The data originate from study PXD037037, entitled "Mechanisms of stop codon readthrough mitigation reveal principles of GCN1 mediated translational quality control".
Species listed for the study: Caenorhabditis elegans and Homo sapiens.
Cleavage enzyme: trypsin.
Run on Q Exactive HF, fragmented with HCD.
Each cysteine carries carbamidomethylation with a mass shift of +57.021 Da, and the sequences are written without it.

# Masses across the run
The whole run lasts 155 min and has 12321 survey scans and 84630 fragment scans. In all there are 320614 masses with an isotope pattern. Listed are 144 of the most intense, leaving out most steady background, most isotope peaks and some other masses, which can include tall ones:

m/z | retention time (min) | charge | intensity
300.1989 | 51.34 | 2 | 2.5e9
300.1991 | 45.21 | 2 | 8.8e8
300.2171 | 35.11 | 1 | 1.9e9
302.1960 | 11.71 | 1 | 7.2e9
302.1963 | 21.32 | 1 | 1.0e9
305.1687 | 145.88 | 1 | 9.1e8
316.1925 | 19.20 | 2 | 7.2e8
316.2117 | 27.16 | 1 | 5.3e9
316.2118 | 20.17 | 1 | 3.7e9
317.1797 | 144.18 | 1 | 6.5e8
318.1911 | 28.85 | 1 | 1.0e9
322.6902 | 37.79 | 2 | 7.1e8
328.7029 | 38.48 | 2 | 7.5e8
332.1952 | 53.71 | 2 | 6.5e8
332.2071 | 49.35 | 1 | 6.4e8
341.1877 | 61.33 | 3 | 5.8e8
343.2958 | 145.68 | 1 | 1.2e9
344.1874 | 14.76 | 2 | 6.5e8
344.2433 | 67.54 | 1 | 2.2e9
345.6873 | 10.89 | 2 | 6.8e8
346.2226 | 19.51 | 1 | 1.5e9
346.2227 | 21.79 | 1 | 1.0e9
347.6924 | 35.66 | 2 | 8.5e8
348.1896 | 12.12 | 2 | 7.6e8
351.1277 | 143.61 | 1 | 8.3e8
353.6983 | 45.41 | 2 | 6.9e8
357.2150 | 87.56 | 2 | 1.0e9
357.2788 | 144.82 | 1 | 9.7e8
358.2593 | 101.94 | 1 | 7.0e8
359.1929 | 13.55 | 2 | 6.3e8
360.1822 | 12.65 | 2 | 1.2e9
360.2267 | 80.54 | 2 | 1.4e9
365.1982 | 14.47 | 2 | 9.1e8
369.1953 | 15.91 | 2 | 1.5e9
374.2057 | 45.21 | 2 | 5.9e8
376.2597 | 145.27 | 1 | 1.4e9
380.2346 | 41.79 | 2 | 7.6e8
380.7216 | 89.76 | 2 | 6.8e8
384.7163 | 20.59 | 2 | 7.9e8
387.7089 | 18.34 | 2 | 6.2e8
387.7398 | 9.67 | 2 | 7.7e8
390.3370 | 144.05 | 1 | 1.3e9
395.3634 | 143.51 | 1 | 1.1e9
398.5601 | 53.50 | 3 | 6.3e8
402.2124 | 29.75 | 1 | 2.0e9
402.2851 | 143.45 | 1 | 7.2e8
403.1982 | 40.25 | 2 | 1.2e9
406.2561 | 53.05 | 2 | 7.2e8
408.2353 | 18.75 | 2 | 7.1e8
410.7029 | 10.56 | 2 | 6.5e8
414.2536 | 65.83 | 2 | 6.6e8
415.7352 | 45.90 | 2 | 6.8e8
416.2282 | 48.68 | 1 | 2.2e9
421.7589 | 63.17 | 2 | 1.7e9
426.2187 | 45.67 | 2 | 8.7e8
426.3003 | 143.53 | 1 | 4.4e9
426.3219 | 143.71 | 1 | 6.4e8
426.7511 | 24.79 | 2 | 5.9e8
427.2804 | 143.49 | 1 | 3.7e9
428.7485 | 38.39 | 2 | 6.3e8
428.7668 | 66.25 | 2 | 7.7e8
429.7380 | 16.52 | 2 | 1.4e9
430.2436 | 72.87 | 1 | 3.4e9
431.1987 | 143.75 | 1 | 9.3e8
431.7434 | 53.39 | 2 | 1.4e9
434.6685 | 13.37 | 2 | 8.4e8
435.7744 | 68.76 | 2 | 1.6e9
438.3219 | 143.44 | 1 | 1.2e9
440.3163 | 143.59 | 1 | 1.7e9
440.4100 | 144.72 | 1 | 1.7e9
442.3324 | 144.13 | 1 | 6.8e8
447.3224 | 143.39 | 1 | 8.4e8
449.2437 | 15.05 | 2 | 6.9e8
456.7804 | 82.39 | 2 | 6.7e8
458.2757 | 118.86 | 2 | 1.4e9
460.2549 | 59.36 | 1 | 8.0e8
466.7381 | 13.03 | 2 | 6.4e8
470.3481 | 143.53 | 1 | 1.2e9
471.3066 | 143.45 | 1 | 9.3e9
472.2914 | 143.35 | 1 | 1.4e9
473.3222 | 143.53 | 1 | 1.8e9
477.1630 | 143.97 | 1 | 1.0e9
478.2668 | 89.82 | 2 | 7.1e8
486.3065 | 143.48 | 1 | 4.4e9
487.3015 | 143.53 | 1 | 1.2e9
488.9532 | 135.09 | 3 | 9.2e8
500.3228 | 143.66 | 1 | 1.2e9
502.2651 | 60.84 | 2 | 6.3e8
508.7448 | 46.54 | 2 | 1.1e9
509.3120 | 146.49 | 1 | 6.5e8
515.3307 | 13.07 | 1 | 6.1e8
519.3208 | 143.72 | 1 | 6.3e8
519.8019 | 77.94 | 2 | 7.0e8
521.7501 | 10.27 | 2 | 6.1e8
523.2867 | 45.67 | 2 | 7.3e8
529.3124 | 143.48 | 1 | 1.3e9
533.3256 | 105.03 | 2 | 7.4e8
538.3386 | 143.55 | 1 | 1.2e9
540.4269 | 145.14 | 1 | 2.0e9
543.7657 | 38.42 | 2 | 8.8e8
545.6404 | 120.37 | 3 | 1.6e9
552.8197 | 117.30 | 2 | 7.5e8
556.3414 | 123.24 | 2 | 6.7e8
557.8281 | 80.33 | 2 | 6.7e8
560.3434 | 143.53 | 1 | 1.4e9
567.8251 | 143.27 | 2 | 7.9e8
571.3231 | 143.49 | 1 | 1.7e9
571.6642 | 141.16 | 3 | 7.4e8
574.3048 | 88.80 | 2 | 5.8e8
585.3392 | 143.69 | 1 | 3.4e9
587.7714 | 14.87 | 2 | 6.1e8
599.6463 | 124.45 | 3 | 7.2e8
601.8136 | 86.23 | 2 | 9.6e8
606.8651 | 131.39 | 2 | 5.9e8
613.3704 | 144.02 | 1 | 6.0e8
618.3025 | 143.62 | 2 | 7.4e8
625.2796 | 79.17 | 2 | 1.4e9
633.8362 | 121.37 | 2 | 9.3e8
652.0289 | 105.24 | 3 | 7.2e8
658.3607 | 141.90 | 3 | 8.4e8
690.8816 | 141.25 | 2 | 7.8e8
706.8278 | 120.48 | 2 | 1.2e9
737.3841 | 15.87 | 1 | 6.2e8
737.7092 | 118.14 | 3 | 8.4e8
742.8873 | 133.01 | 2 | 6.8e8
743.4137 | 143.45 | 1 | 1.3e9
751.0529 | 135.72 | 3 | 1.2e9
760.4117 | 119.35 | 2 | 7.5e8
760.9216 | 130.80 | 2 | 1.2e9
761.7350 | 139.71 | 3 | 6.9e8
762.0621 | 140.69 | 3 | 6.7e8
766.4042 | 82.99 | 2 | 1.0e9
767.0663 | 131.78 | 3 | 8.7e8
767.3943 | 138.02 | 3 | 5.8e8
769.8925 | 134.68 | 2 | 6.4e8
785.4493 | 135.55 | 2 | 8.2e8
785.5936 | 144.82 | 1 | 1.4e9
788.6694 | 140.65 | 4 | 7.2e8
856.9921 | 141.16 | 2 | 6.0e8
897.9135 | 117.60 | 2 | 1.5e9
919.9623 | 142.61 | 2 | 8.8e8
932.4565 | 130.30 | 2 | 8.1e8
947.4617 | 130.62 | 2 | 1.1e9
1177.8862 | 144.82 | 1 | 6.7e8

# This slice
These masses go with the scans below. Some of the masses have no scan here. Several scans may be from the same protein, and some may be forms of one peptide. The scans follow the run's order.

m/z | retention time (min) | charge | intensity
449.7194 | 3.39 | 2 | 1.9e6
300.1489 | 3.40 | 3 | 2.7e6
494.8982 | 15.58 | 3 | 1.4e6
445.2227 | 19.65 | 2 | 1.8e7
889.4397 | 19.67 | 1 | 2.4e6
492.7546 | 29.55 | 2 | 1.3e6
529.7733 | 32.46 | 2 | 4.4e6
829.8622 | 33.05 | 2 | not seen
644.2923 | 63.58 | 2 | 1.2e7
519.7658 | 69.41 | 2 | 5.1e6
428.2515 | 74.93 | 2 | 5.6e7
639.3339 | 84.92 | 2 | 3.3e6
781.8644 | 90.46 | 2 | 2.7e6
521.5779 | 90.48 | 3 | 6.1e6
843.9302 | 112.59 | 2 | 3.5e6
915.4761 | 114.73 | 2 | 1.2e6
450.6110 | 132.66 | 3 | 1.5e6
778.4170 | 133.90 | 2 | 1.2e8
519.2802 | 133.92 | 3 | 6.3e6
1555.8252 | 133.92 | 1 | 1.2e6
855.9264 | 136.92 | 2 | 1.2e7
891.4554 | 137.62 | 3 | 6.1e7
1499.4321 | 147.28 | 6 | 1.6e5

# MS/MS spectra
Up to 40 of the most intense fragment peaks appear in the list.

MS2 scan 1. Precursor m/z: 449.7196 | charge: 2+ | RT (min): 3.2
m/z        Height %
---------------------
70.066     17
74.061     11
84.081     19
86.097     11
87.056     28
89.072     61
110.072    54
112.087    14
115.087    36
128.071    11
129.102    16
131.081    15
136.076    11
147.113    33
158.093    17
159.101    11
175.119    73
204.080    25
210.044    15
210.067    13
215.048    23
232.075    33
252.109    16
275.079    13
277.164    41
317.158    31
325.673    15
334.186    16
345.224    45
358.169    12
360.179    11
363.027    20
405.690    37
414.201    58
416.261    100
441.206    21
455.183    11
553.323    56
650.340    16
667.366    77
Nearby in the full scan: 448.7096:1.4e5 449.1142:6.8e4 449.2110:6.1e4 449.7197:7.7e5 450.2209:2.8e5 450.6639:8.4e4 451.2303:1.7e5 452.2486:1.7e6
Fragment ions: y1+ +R 175.119 | y3+ +GI 345.224 | y4+ +A 416.261 | y5+ +H 553.323 | y5++ 277.164 | y6+ +N 667.366 | y6++ 334.186 | y7++ +C 414.201 | b2+ +AC 232.075 | y1-NH3+ 158.093 | y6-NH3+ 650.340 | y6-NH3++ 325.673 | y7-NH3++ 405.690 | a2+ 204.080 | p-NH3++ 441.206 | internal-NH 252.109 | internal-CN 275.079 | imm. L/I 86.097 | imm. N 87.056 | imm. H 110.072 | imm. R-NH3 112.087
Proposed sequence: ACNHAGIR
Confidence in the match: confident

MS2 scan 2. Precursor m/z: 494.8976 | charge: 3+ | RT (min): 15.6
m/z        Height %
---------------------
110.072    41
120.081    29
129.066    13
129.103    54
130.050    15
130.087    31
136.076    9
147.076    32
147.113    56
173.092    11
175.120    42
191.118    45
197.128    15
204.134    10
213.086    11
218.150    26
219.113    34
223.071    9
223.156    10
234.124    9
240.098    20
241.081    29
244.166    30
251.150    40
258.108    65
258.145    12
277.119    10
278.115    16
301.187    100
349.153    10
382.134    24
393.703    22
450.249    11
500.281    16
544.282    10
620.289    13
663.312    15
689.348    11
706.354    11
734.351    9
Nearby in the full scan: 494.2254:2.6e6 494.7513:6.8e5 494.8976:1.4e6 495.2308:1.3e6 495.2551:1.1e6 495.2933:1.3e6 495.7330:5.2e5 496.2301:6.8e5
Fragment ions: y1+ +K 147.113 | y5+ 620.289 | b4+ 500.281 | b5+ +M[Dioxidation] 663.312 | b6+ +A 734.351 | y1-H2O+ 129.103 | y1-NH3+ 130.087 | y2-H2O+ 258.145 | a6+ 706.354
Proposed sequence: IRTEM[Dioxidation]AETENEK
Confidence in the match: possible

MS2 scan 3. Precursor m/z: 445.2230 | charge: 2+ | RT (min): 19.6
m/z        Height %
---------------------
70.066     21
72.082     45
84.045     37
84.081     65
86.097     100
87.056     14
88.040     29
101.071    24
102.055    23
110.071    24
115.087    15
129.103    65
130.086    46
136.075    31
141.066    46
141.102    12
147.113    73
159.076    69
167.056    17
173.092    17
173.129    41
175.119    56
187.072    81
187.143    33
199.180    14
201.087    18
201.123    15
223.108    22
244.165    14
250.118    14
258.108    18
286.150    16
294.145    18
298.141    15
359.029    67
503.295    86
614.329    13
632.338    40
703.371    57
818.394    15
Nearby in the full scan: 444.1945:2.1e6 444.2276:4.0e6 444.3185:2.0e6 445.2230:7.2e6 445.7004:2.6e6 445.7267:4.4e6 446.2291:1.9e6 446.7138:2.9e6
Fragment ions: y1+ +R 175.119 | y4+ +SLQ 503.295 | y5+ +E 632.338 | y6+ +A 703.371 | y7+ +D 818.394 | b2+ +AD 187.072 | b3+ +A 258.108 | y2-NH3+ 286.150 | y5-H2O+ 614.329 | a2+ 159.076 | imm. E-H2O 84.045 | imm. L/I 86.097 | imm. D 88.040 | imm. Q 101.071 | imm. E 102.055
Proposed sequence: ADAESLQR
Confidence in the match: confident

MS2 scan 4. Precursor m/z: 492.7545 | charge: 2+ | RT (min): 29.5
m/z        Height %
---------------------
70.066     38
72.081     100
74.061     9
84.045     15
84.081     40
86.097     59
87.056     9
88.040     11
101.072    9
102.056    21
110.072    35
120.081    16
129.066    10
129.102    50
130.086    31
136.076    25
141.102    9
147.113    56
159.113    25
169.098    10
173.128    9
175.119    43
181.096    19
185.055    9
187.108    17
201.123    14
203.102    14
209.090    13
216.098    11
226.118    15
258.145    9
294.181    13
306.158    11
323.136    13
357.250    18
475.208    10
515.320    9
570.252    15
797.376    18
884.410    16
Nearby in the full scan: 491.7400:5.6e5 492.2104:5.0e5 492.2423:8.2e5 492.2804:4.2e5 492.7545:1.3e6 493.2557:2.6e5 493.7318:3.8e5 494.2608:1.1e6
Fragment ions: y1+ +K 147.113 | y3+ +PL 357.250 | y5+ +GT 515.320 | y1-H2O+ 129.102 | y1-NH3+ 130.086 | b2-H2O+ 209.090 | b3-H2O+ 323.136 | a1+ 102.056 | imm. P 70.066 | imm. T 74.061 | imm. E-H2O 84.045 | imm. K-NH3 84.081 | imm. L/I 86.097 | imm. N 87.056
Proposed sequence: EPNEGTPLK
Confidence in the match: likely

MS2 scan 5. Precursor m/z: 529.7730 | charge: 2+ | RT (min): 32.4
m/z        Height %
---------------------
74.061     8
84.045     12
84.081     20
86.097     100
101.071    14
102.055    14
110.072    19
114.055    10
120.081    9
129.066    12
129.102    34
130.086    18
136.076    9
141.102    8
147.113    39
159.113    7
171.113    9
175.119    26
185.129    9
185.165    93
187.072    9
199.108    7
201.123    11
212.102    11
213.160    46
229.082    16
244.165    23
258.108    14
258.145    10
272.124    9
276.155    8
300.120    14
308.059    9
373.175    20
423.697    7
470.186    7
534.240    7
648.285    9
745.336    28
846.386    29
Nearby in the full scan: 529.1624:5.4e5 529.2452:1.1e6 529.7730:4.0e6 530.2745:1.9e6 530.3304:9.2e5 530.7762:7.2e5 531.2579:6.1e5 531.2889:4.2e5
Fragment ions: y1+ +K 147.113 | y2+ +E 276.155 | y4+ +EE 534.240 | y5+ +N 648.285 | y6+ +P 745.336 | y6++ 373.175 | y7+ +T 846.386 | y7++ 423.697 | b2+ +LV 213.160 | y1-H2O+ 129.102 | y1-NH3+ 130.086 | y2-H2O+ 258.145 | a2+ 185.165 | internal-TP-CO 171.113 | internal-TP 199.108 | internal-VT 201.123 | internal-PN 212.102 | internal-PNEE 470.186 | imm. T 74.061 | imm. E-H2O 84.045 | imm. K-NH3 84.081 | imm. L/I 86.097 | imm. E 102.055
Proposed sequence: LVTPNEEEK
Confidence in the match: confident

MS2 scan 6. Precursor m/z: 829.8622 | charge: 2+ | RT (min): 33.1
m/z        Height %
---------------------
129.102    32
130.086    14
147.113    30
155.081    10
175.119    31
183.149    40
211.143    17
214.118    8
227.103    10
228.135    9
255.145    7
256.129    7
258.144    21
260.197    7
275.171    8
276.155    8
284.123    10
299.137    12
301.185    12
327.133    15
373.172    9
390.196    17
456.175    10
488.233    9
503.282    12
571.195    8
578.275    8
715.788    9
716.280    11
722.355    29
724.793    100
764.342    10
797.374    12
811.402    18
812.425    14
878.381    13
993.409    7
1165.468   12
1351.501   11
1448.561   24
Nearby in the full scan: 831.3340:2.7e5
Fragment ions: y1+ +K 147.113 | y2+ +Q 275.171 | y5+ +SSE 578.275 | y7+ +GE 764.342 | y8+ +N 878.381 | y9+ +D 993.409 | y11+ +GD 1165.468 | y13+ +GE 1351.501 | y14+ +P 1448.561 | y14++ 724.793 | b2+ +PL 211.143 | y1-H2O+ 129.102 | y1-NH3+ 130.086 | y2-NH3+ 258.144 | y14-H2O++ 715.788 | y14-NH3++ 716.280 | a2+ 183.149 | internal-PG 155.081 | internal-PGE 284.123 | internal-PGEGDD 571.195
Proposed sequence: PLPGEGDDNGESSEQK
Confidence in the match: confident

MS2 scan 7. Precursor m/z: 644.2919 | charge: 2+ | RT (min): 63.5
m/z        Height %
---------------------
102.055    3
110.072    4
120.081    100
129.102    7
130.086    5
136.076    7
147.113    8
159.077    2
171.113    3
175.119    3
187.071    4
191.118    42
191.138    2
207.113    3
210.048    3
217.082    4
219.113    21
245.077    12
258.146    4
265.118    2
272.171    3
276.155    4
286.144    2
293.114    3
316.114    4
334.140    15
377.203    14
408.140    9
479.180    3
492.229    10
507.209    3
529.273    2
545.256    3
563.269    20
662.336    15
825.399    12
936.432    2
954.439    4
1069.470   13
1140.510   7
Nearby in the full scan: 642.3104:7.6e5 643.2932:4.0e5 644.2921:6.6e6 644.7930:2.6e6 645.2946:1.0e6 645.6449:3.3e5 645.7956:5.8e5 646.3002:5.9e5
Fragment ions: y1+ +K 147.113 | y2+ +E 276.155 | y3+ +T 377.203 | y4+ +D 492.229 | y5+ +A 563.269 | y6+ +V 662.336 | y7+ +Y 825.399 | y8+ +E 954.439 | y9+ +D 1069.470 | y10+ +A 1140.510 | b2+ +FA 219.113 | b3+ +D 334.140 | y1-H2O+ 129.102 | y1-NH3+ 130.086 | y2-H2O+ 258.146 | y5-H2O+ 545.256 | y8-H2O+ 936.432 | a2+ 191.118 | internal-AD-CO 159.077 | internal-VA 171.113 | internal-AD 187.071 | internal-DT 217.082 | internal-DE 245.077 | internal-EY-CO 265.118 | internal-EY 293.114 | internal-ADE 316.114 | internal-DEY 408.140 | internal-ADEY 479.180 | internal-DEYV 507.209 | imm. E 102.055 | imm. F 120.081 | imm. Y 136.076
Proposed sequence: FADEYVADTEK
Confidence in the match: confident

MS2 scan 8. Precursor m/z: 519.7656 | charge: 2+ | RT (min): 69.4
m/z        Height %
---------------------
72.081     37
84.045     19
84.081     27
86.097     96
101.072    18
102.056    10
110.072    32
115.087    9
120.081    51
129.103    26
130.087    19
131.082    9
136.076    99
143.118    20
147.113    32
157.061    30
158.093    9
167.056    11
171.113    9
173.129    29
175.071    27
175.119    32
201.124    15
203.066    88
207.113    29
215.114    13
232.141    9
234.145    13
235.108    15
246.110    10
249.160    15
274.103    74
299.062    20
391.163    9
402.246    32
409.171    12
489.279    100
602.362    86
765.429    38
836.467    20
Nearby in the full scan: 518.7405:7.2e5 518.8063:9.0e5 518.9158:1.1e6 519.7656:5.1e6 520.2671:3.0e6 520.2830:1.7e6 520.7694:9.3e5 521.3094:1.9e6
Fragment ions: y1+ +R 175.119 | y2+ +G 232.141 | y4+ +GI 402.246 | y5+ +S 489.279 | y6+ +L 602.362 | y7+ +Y 765.429 | y8+ +A 836.467 | b2+ +SD 203.066 | b3+ +A 274.103 | y1-NH3+ 158.093 | y2-NH3+ 215.114 | a2+ 175.071 | a3+ 246.110 | internal-GI-CO 143.118 | internal-GI 171.113 | internal-LS-CO 173.129 | internal-LS 201.124 | internal-AY-CO 207.113 | internal-AY 235.108 | imm. L/I 86.097 | imm. Y 136.076
Proposed sequence: SDAYLSGIGR
Confidence in the match: confident

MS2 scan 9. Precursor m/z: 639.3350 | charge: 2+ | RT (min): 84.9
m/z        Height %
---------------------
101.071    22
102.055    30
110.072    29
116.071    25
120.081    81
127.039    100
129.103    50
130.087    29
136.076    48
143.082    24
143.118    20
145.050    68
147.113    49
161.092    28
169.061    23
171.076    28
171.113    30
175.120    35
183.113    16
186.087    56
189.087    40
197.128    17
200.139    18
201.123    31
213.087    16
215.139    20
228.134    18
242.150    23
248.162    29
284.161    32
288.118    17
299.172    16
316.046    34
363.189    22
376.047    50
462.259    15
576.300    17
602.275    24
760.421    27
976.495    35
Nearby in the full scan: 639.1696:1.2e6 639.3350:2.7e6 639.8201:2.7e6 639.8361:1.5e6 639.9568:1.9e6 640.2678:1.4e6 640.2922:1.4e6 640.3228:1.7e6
Fragment ions: y1+ +K 147.113 | y2+ +T 248.162 | y3+ +D 363.189 | y4+ +V 462.259 | y5+ +N 576.300 | y7+ +AL 760.421 | y9+ +SE 976.495 | b2+ +ST 189.087 | y1-H2O+ 129.103 | y1-NH3+ 130.087 | b2-H2O+ 171.076 | b3-H2O+ 284.161 | a2+ 161.092 | internal-SEA 288.118 | internal-ALN 299.172 | imm. E 102.055
Proposed sequence: STLSEALNVDTK
Confidence in the match: confident

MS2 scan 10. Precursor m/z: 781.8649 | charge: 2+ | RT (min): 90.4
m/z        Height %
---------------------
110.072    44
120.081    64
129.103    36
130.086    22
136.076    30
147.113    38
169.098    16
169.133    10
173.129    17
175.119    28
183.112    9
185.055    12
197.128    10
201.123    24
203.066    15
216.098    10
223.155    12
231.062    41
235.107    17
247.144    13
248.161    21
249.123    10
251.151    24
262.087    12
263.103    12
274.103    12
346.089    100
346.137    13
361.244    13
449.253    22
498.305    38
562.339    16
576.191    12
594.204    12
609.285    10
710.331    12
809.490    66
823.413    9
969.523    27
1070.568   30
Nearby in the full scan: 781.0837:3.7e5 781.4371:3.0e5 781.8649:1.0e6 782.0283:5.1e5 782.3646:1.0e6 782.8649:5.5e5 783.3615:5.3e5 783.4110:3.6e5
Fragment ions: y1+ +K 147.113 | y2+ +T 248.161 | y3+ +I 361.244 | y4+ +H 498.305 | y7+ +PTI 809.490 | y8+ +C 969.523 | y9+ +T 1070.568 | b2+ +DD 231.062 | b3+ +D 346.089 | b5+ +FT 594.204 | y1-H2O+ 129.103 | y1-NH3+ 130.086 | b5-H2O+ 576.191 | a2+ 203.066 | internal-IH-CO 223.155 | internal-DF-CO 235.107 | internal-FT 249.123 | internal-IH 251.151 | internal-TC 262.087 | internal-DF 263.103 | internal-PTIH 449.253 | internal-PTIHI 562.339 | imm. H 110.072 | imm. F 120.081
Proposed sequence: DDDFTCPTIHITK
Confidence in the match: confident

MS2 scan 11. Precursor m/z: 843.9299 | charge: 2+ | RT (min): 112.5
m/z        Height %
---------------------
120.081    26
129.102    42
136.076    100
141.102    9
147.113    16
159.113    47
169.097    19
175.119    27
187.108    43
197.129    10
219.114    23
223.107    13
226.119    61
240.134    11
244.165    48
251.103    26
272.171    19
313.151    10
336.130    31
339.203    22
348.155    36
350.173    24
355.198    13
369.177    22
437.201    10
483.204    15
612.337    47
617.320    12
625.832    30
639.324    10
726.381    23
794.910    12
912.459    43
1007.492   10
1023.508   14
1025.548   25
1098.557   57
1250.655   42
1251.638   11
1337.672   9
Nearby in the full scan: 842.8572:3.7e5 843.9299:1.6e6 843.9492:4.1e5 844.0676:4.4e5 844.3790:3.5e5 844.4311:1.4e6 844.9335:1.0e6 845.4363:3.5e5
Fragment ions: y1+ +K 147.113 | y2+ +P 244.165 | y6+ 612.337 | y7+ +N 726.381 | y8+ +W 912.459 | y9+ +I 1025.548 | y11+ +PQ 1250.655 | y11++ 625.832 | y12+ +S 1337.672 | b2+ +SV 187.108 | b3+ +Y 350.173 | b4+ +S 437.201 | y1-H2O+ 129.102 | y3-H2O+ 355.198 | y11-NH3++ 617.320 | b2-H2O+ 169.097 | a2+ 159.113 | internal-YS-CO 223.107 | internal-PQ 226.119 | internal-PAA 240.134 | internal-YS 251.103 | internal-SPQ 313.151 | internal-PQI 339.203 | internal-YSP 348.155 | internal-PAAE 369.177 | internal-PQIWN 639.324 | imm. Y 136.076
Proposed sequence: SVYSPQIWNPAAEPK
Confidence in the match: confident

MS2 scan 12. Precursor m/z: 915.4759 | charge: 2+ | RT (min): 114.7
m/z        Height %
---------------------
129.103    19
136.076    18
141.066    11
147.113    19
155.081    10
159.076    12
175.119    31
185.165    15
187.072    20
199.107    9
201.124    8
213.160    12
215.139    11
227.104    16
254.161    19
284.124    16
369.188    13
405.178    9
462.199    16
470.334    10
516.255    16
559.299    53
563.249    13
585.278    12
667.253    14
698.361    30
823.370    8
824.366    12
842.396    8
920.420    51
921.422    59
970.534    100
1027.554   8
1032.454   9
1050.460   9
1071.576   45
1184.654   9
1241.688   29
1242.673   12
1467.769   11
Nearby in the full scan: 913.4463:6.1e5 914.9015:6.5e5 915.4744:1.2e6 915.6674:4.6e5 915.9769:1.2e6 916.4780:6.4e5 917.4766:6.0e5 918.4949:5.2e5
Fragment ions: y1+ +R 175.119 | y8+ 970.534 | y9+ +T 1071.576 | y10+ +L 1184.654 | y11+ +G 1241.688 | y13+ +PE 1467.769 | b9-H2O+ 842.396 | internal-GPE 284.124
Proposed sequence: FGTGPEGLTPQQVETLR
Confidence in the match: probable

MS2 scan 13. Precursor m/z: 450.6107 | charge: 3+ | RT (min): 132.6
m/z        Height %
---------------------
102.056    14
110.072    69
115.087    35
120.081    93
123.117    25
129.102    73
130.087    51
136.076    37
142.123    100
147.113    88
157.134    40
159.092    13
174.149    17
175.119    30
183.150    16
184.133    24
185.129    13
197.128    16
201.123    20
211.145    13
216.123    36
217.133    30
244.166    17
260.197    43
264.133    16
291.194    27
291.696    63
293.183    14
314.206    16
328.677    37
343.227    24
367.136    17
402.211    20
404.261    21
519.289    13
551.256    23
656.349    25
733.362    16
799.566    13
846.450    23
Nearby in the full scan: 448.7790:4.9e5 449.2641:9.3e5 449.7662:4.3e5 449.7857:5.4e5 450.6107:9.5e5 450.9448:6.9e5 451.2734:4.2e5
Fragment ions: y1+ +K 147.113 | y2+ +I 260.197 | y7+ 799.566 | b2+ +LA 185.129 | b5+ +DNH 551.256 | y1-H2O+ 129.102 | y1-NH3+ 130.087 | b8-H2O+ 846.450 | a2+ 157.134 | internal-LLS 314.206 | internal-DNH 367.136 | imm. H 110.072
Proposed sequence: LADNHLLSIIIK
Confidence in the match: probable

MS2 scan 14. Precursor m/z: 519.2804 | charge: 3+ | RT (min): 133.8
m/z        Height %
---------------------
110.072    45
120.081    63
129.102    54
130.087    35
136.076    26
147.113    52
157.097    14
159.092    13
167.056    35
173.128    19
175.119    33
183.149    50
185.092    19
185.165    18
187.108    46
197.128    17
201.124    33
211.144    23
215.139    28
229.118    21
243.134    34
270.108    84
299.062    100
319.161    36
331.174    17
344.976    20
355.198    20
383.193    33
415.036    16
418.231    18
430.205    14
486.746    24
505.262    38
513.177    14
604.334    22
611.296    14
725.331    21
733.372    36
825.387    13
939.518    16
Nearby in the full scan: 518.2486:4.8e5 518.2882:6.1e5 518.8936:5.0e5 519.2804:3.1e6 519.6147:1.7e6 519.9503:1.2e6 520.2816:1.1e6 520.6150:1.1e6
Fragment ions: y1+ +K 147.113 | y3+ +GD 319.161 | y4+ +V 418.231 | y5+ +S 505.262 | y6+ +V 604.334 | y7+ +E 733.372 | b2+ +EL 243.134 | y1-H2O+ 129.102 | y1-NH3+ 130.087 | a2+ 215.139 | internal-PGD 270.108 | internal-PGDL 383.193
Proposed sequence: ELVPGDLVEVSVGDK
Confidence in the match: confident

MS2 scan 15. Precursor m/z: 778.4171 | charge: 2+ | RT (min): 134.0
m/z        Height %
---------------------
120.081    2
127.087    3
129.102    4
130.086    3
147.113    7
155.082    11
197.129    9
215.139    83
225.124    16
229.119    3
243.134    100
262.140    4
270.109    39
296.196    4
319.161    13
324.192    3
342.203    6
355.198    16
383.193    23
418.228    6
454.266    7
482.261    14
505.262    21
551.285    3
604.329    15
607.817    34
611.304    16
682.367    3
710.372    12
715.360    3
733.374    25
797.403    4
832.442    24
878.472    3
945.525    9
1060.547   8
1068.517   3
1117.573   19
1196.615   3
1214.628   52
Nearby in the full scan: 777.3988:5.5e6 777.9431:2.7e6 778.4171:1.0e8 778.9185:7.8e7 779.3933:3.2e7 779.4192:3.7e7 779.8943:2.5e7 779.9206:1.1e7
The same neutral mass as scan 14, at another charge and at about the same time. Shared peaks include that scan's b2+, y1+, y3+, y4+, y5+, y6+ and y7+.
Fragment ions: y1+ +K 147.113 | y2+ +D 262.140 | y3+ +G 319.161 | y4+ +V 418.228 | y5+ +S 505.262 | y6+ +V 604.329 | y7+ +E 733.374 | y8+ +V 832.442 | y9+ +L 945.525 | y10+ +D 1060.547 | y11+ +G 1117.573 | y12+ +P 1214.628 | y12++ 607.817 | b2+ +EL 243.134 | b3+ +V 342.203 | b6+ +PGD 611.304 | y1-H2O+ 129.102 | y1-NH3+ 130.086 | y7-H2O+ 715.360 | y12-H2O+ 1196.615 | b2-H2O+ 225.124 | b3-H2O+ 324.192 | a2+ 215.139 | internal-PG-CO 127.087 | internal-PG 155.082 | internal-VP 197.129 | internal-DL 229.119 | internal-PGD 270.109 | internal-PGDL 383.193 | internal-PGDLV 482.261
Proposed sequence: ELVPGDLVEVSVGDK
Confidence in the match: confident

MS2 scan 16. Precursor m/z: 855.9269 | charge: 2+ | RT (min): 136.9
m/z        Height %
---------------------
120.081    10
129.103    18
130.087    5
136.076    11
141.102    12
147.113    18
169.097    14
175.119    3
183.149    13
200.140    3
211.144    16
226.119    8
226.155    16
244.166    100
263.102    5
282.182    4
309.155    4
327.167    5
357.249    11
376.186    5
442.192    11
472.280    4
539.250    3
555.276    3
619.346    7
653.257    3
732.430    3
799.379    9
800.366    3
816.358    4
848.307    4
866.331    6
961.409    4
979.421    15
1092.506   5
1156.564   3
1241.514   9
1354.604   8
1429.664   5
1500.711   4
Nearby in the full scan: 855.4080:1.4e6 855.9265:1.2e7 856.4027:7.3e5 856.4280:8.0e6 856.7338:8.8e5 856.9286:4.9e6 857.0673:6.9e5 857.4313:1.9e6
Fragment ions: y1+ +K 147.113 | y2+ +P 244.166 | y3+ +I 357.249 | y4+ +D 472.280 | y5+ +F 619.346 | y6+ +I 732.430 | y9+ +CTY 1156.564 | y12+ +GTD 1429.664 | y13+ +A 1500.711 | y14++ +P 799.379 | b2+ +IP 211.144 | b3+ +A 282.182 | b6+ +GTD 555.276 | b8+ +CT 816.358 | b9+ +Y 979.421 | b10+ +I 1092.506 | b12+ +FD 1354.604 | y1-H2O+ 129.103 | y1-NH3+ 130.087 | y2-H2O+ 226.155 | b9-H2O+ 961.409 | a2+ 183.149 | internal-PA-CO 141.102 | internal-PA 169.097 | internal-PAG 226.119 | internal-FD 263.102 | internal-PAGT 327.167 | internal-IFD 376.186 | internal-PAGTD 442.192 | internal-YIFD 539.250 | imm. F 120.081 | imm. Y 136.076
Proposed sequence: IPAGTDCTYIFDIPK
Confidence in the match: confident

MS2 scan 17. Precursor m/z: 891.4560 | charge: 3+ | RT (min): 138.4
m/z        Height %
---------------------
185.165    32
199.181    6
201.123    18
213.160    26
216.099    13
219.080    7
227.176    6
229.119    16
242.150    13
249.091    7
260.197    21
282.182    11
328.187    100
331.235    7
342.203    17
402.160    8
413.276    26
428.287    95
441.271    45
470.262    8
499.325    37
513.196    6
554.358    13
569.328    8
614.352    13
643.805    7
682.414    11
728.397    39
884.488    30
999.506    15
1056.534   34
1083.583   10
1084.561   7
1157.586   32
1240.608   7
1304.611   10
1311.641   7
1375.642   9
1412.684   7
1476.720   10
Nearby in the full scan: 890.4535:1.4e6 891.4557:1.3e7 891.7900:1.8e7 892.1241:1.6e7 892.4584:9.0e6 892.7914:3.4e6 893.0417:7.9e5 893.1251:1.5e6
Fragment ions: y2+ +LK 260.197 | y3+ +A 331.235 | y4+ +P 428.287 | y5+ +A 499.325 | y6+ +D 614.352 | y7+ +N 728.397 | y9+ +GV 884.488 | y10+ +D 999.506 | y11+ +G 1056.534 | y12+ +T 1157.586 | y13+ +M[Oxidation] 1304.611 | y14+ +A 1375.642 | b2+ +IV 213.160 | b3+ +D 328.187 | b4+ +I 441.271 | b5+ +L 554.358 | b6+ +Q 682.414 | y13-H2O++ 643.805 | a2+ 185.165 | a4+ 413.276 | internal-IL-CO 199.181 | internal-DI-CO 201.123 | internal-QS 216.099 | internal-AM[Oxidation] 219.080 | internal-IL 227.176 | internal-DI 229.119 | internal-LQ 242.150 | internal-M[Oxidation]T 249.091 | internal-PAL 282.182 | internal-DIL 342.203 | internal-SQGE 402.160 | internal-DILQ 470.262
Proposed sequence: IVDILQSQGEITAM[Oxidation]TGDGVNDAPALK
Confidence in the match: confident

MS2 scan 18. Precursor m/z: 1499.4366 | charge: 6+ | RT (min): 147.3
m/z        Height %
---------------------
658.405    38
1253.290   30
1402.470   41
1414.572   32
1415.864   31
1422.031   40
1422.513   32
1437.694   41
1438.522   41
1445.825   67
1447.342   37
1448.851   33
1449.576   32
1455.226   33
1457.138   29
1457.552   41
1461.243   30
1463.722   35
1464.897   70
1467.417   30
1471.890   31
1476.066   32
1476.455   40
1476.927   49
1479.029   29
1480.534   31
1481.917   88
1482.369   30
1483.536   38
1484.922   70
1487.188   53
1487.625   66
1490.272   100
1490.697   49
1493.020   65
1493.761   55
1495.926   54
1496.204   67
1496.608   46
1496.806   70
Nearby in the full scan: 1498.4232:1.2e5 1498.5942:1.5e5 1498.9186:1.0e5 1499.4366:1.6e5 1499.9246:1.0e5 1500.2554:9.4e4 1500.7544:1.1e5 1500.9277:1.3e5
Fragment ions: no assignments
Proposed sequence: no peptide assigned

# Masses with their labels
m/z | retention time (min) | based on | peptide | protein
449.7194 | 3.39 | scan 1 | ACNHAGIR | sca-1
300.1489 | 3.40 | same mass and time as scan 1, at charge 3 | ACNHAGIR | sca-1
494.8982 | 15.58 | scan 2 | IRTEM[Dioxidation]AETENEK (only a guess) | sca-1, if the peptide is right
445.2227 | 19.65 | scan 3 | ADAESLQR | tars-1
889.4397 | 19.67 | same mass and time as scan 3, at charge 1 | ADAESLQR | tars-1
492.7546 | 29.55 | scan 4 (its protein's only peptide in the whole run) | EPNEGTPLK (uncertain) | rft-2, if the peptide is right (rests on one peptide)
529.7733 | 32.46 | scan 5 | LVTPNEEEK | BSD domain-containing protein (Q965R9)
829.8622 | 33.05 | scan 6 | PLPGEGDDNGESSEQK | BSD domain-containing protein (Q965R9)
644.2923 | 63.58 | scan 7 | FADEYVADTEK | tars-1
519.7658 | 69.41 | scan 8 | SDAYLSGIGR | dct-17
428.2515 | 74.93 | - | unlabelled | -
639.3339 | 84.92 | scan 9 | STLSEALNVDTK | BSD domain-containing protein (Q965R9)
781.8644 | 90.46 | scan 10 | DDDFTCPTIHITK | dct-17
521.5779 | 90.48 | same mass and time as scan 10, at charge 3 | DDDFTCPTIHITK | dct-17
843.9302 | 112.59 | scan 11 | SVYSPQIWNPAAEPK | dct-17
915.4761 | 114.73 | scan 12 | FGTGPEGLTPQQVETLR | sca-1
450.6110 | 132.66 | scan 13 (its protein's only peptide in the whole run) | LADNHLLSIIIK | hrg-2 (rests on one peptide)
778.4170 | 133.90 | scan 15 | ELVPGDLVEVSVGDK | sca-1
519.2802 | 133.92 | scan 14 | ELVPGDLVEVSVGDK | sca-1
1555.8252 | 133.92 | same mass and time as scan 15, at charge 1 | ELVPGDLVEVSVGDK | sca-1
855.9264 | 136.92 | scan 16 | IPAGTDCTYIFDIPK | dct-17
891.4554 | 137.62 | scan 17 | IVDILQSQGEITAM[Oxidation]TGDGVNDAPALK | sca-1
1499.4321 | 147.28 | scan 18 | unlabelled | -

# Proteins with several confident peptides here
- Scans 1, 12, 14, 15 and 17: 4 peptides of Calcium-transporting ATPase (sca-1, G5EEK8). These scans cover residues 16-32, 146-160, 614-621 and 688-713 of its 1059 residues. Scan 2 may belong here too.
- Scans 3 and 7: 2 peptides of Threonine--tRNA ligase, cytoplasmic (tars-1, P52709). These scans cover residues 288-295 and 710-720 of its 725 residues.
- Scans 5, 6 and 9: 3 peptides of BSD domain-containing protein (CELE_Y97E10AR.6, Q965R9). These scans cover residues 105-129 and 276-287 of its 368 residues.
- Scans 8, 10, 11 and 16: 4 peptides of CUB-like domain-containing protein (dct-17, O02360). These scans cover residues 22-34, 52-66, 368-382 and 435-444 of its 739 residues.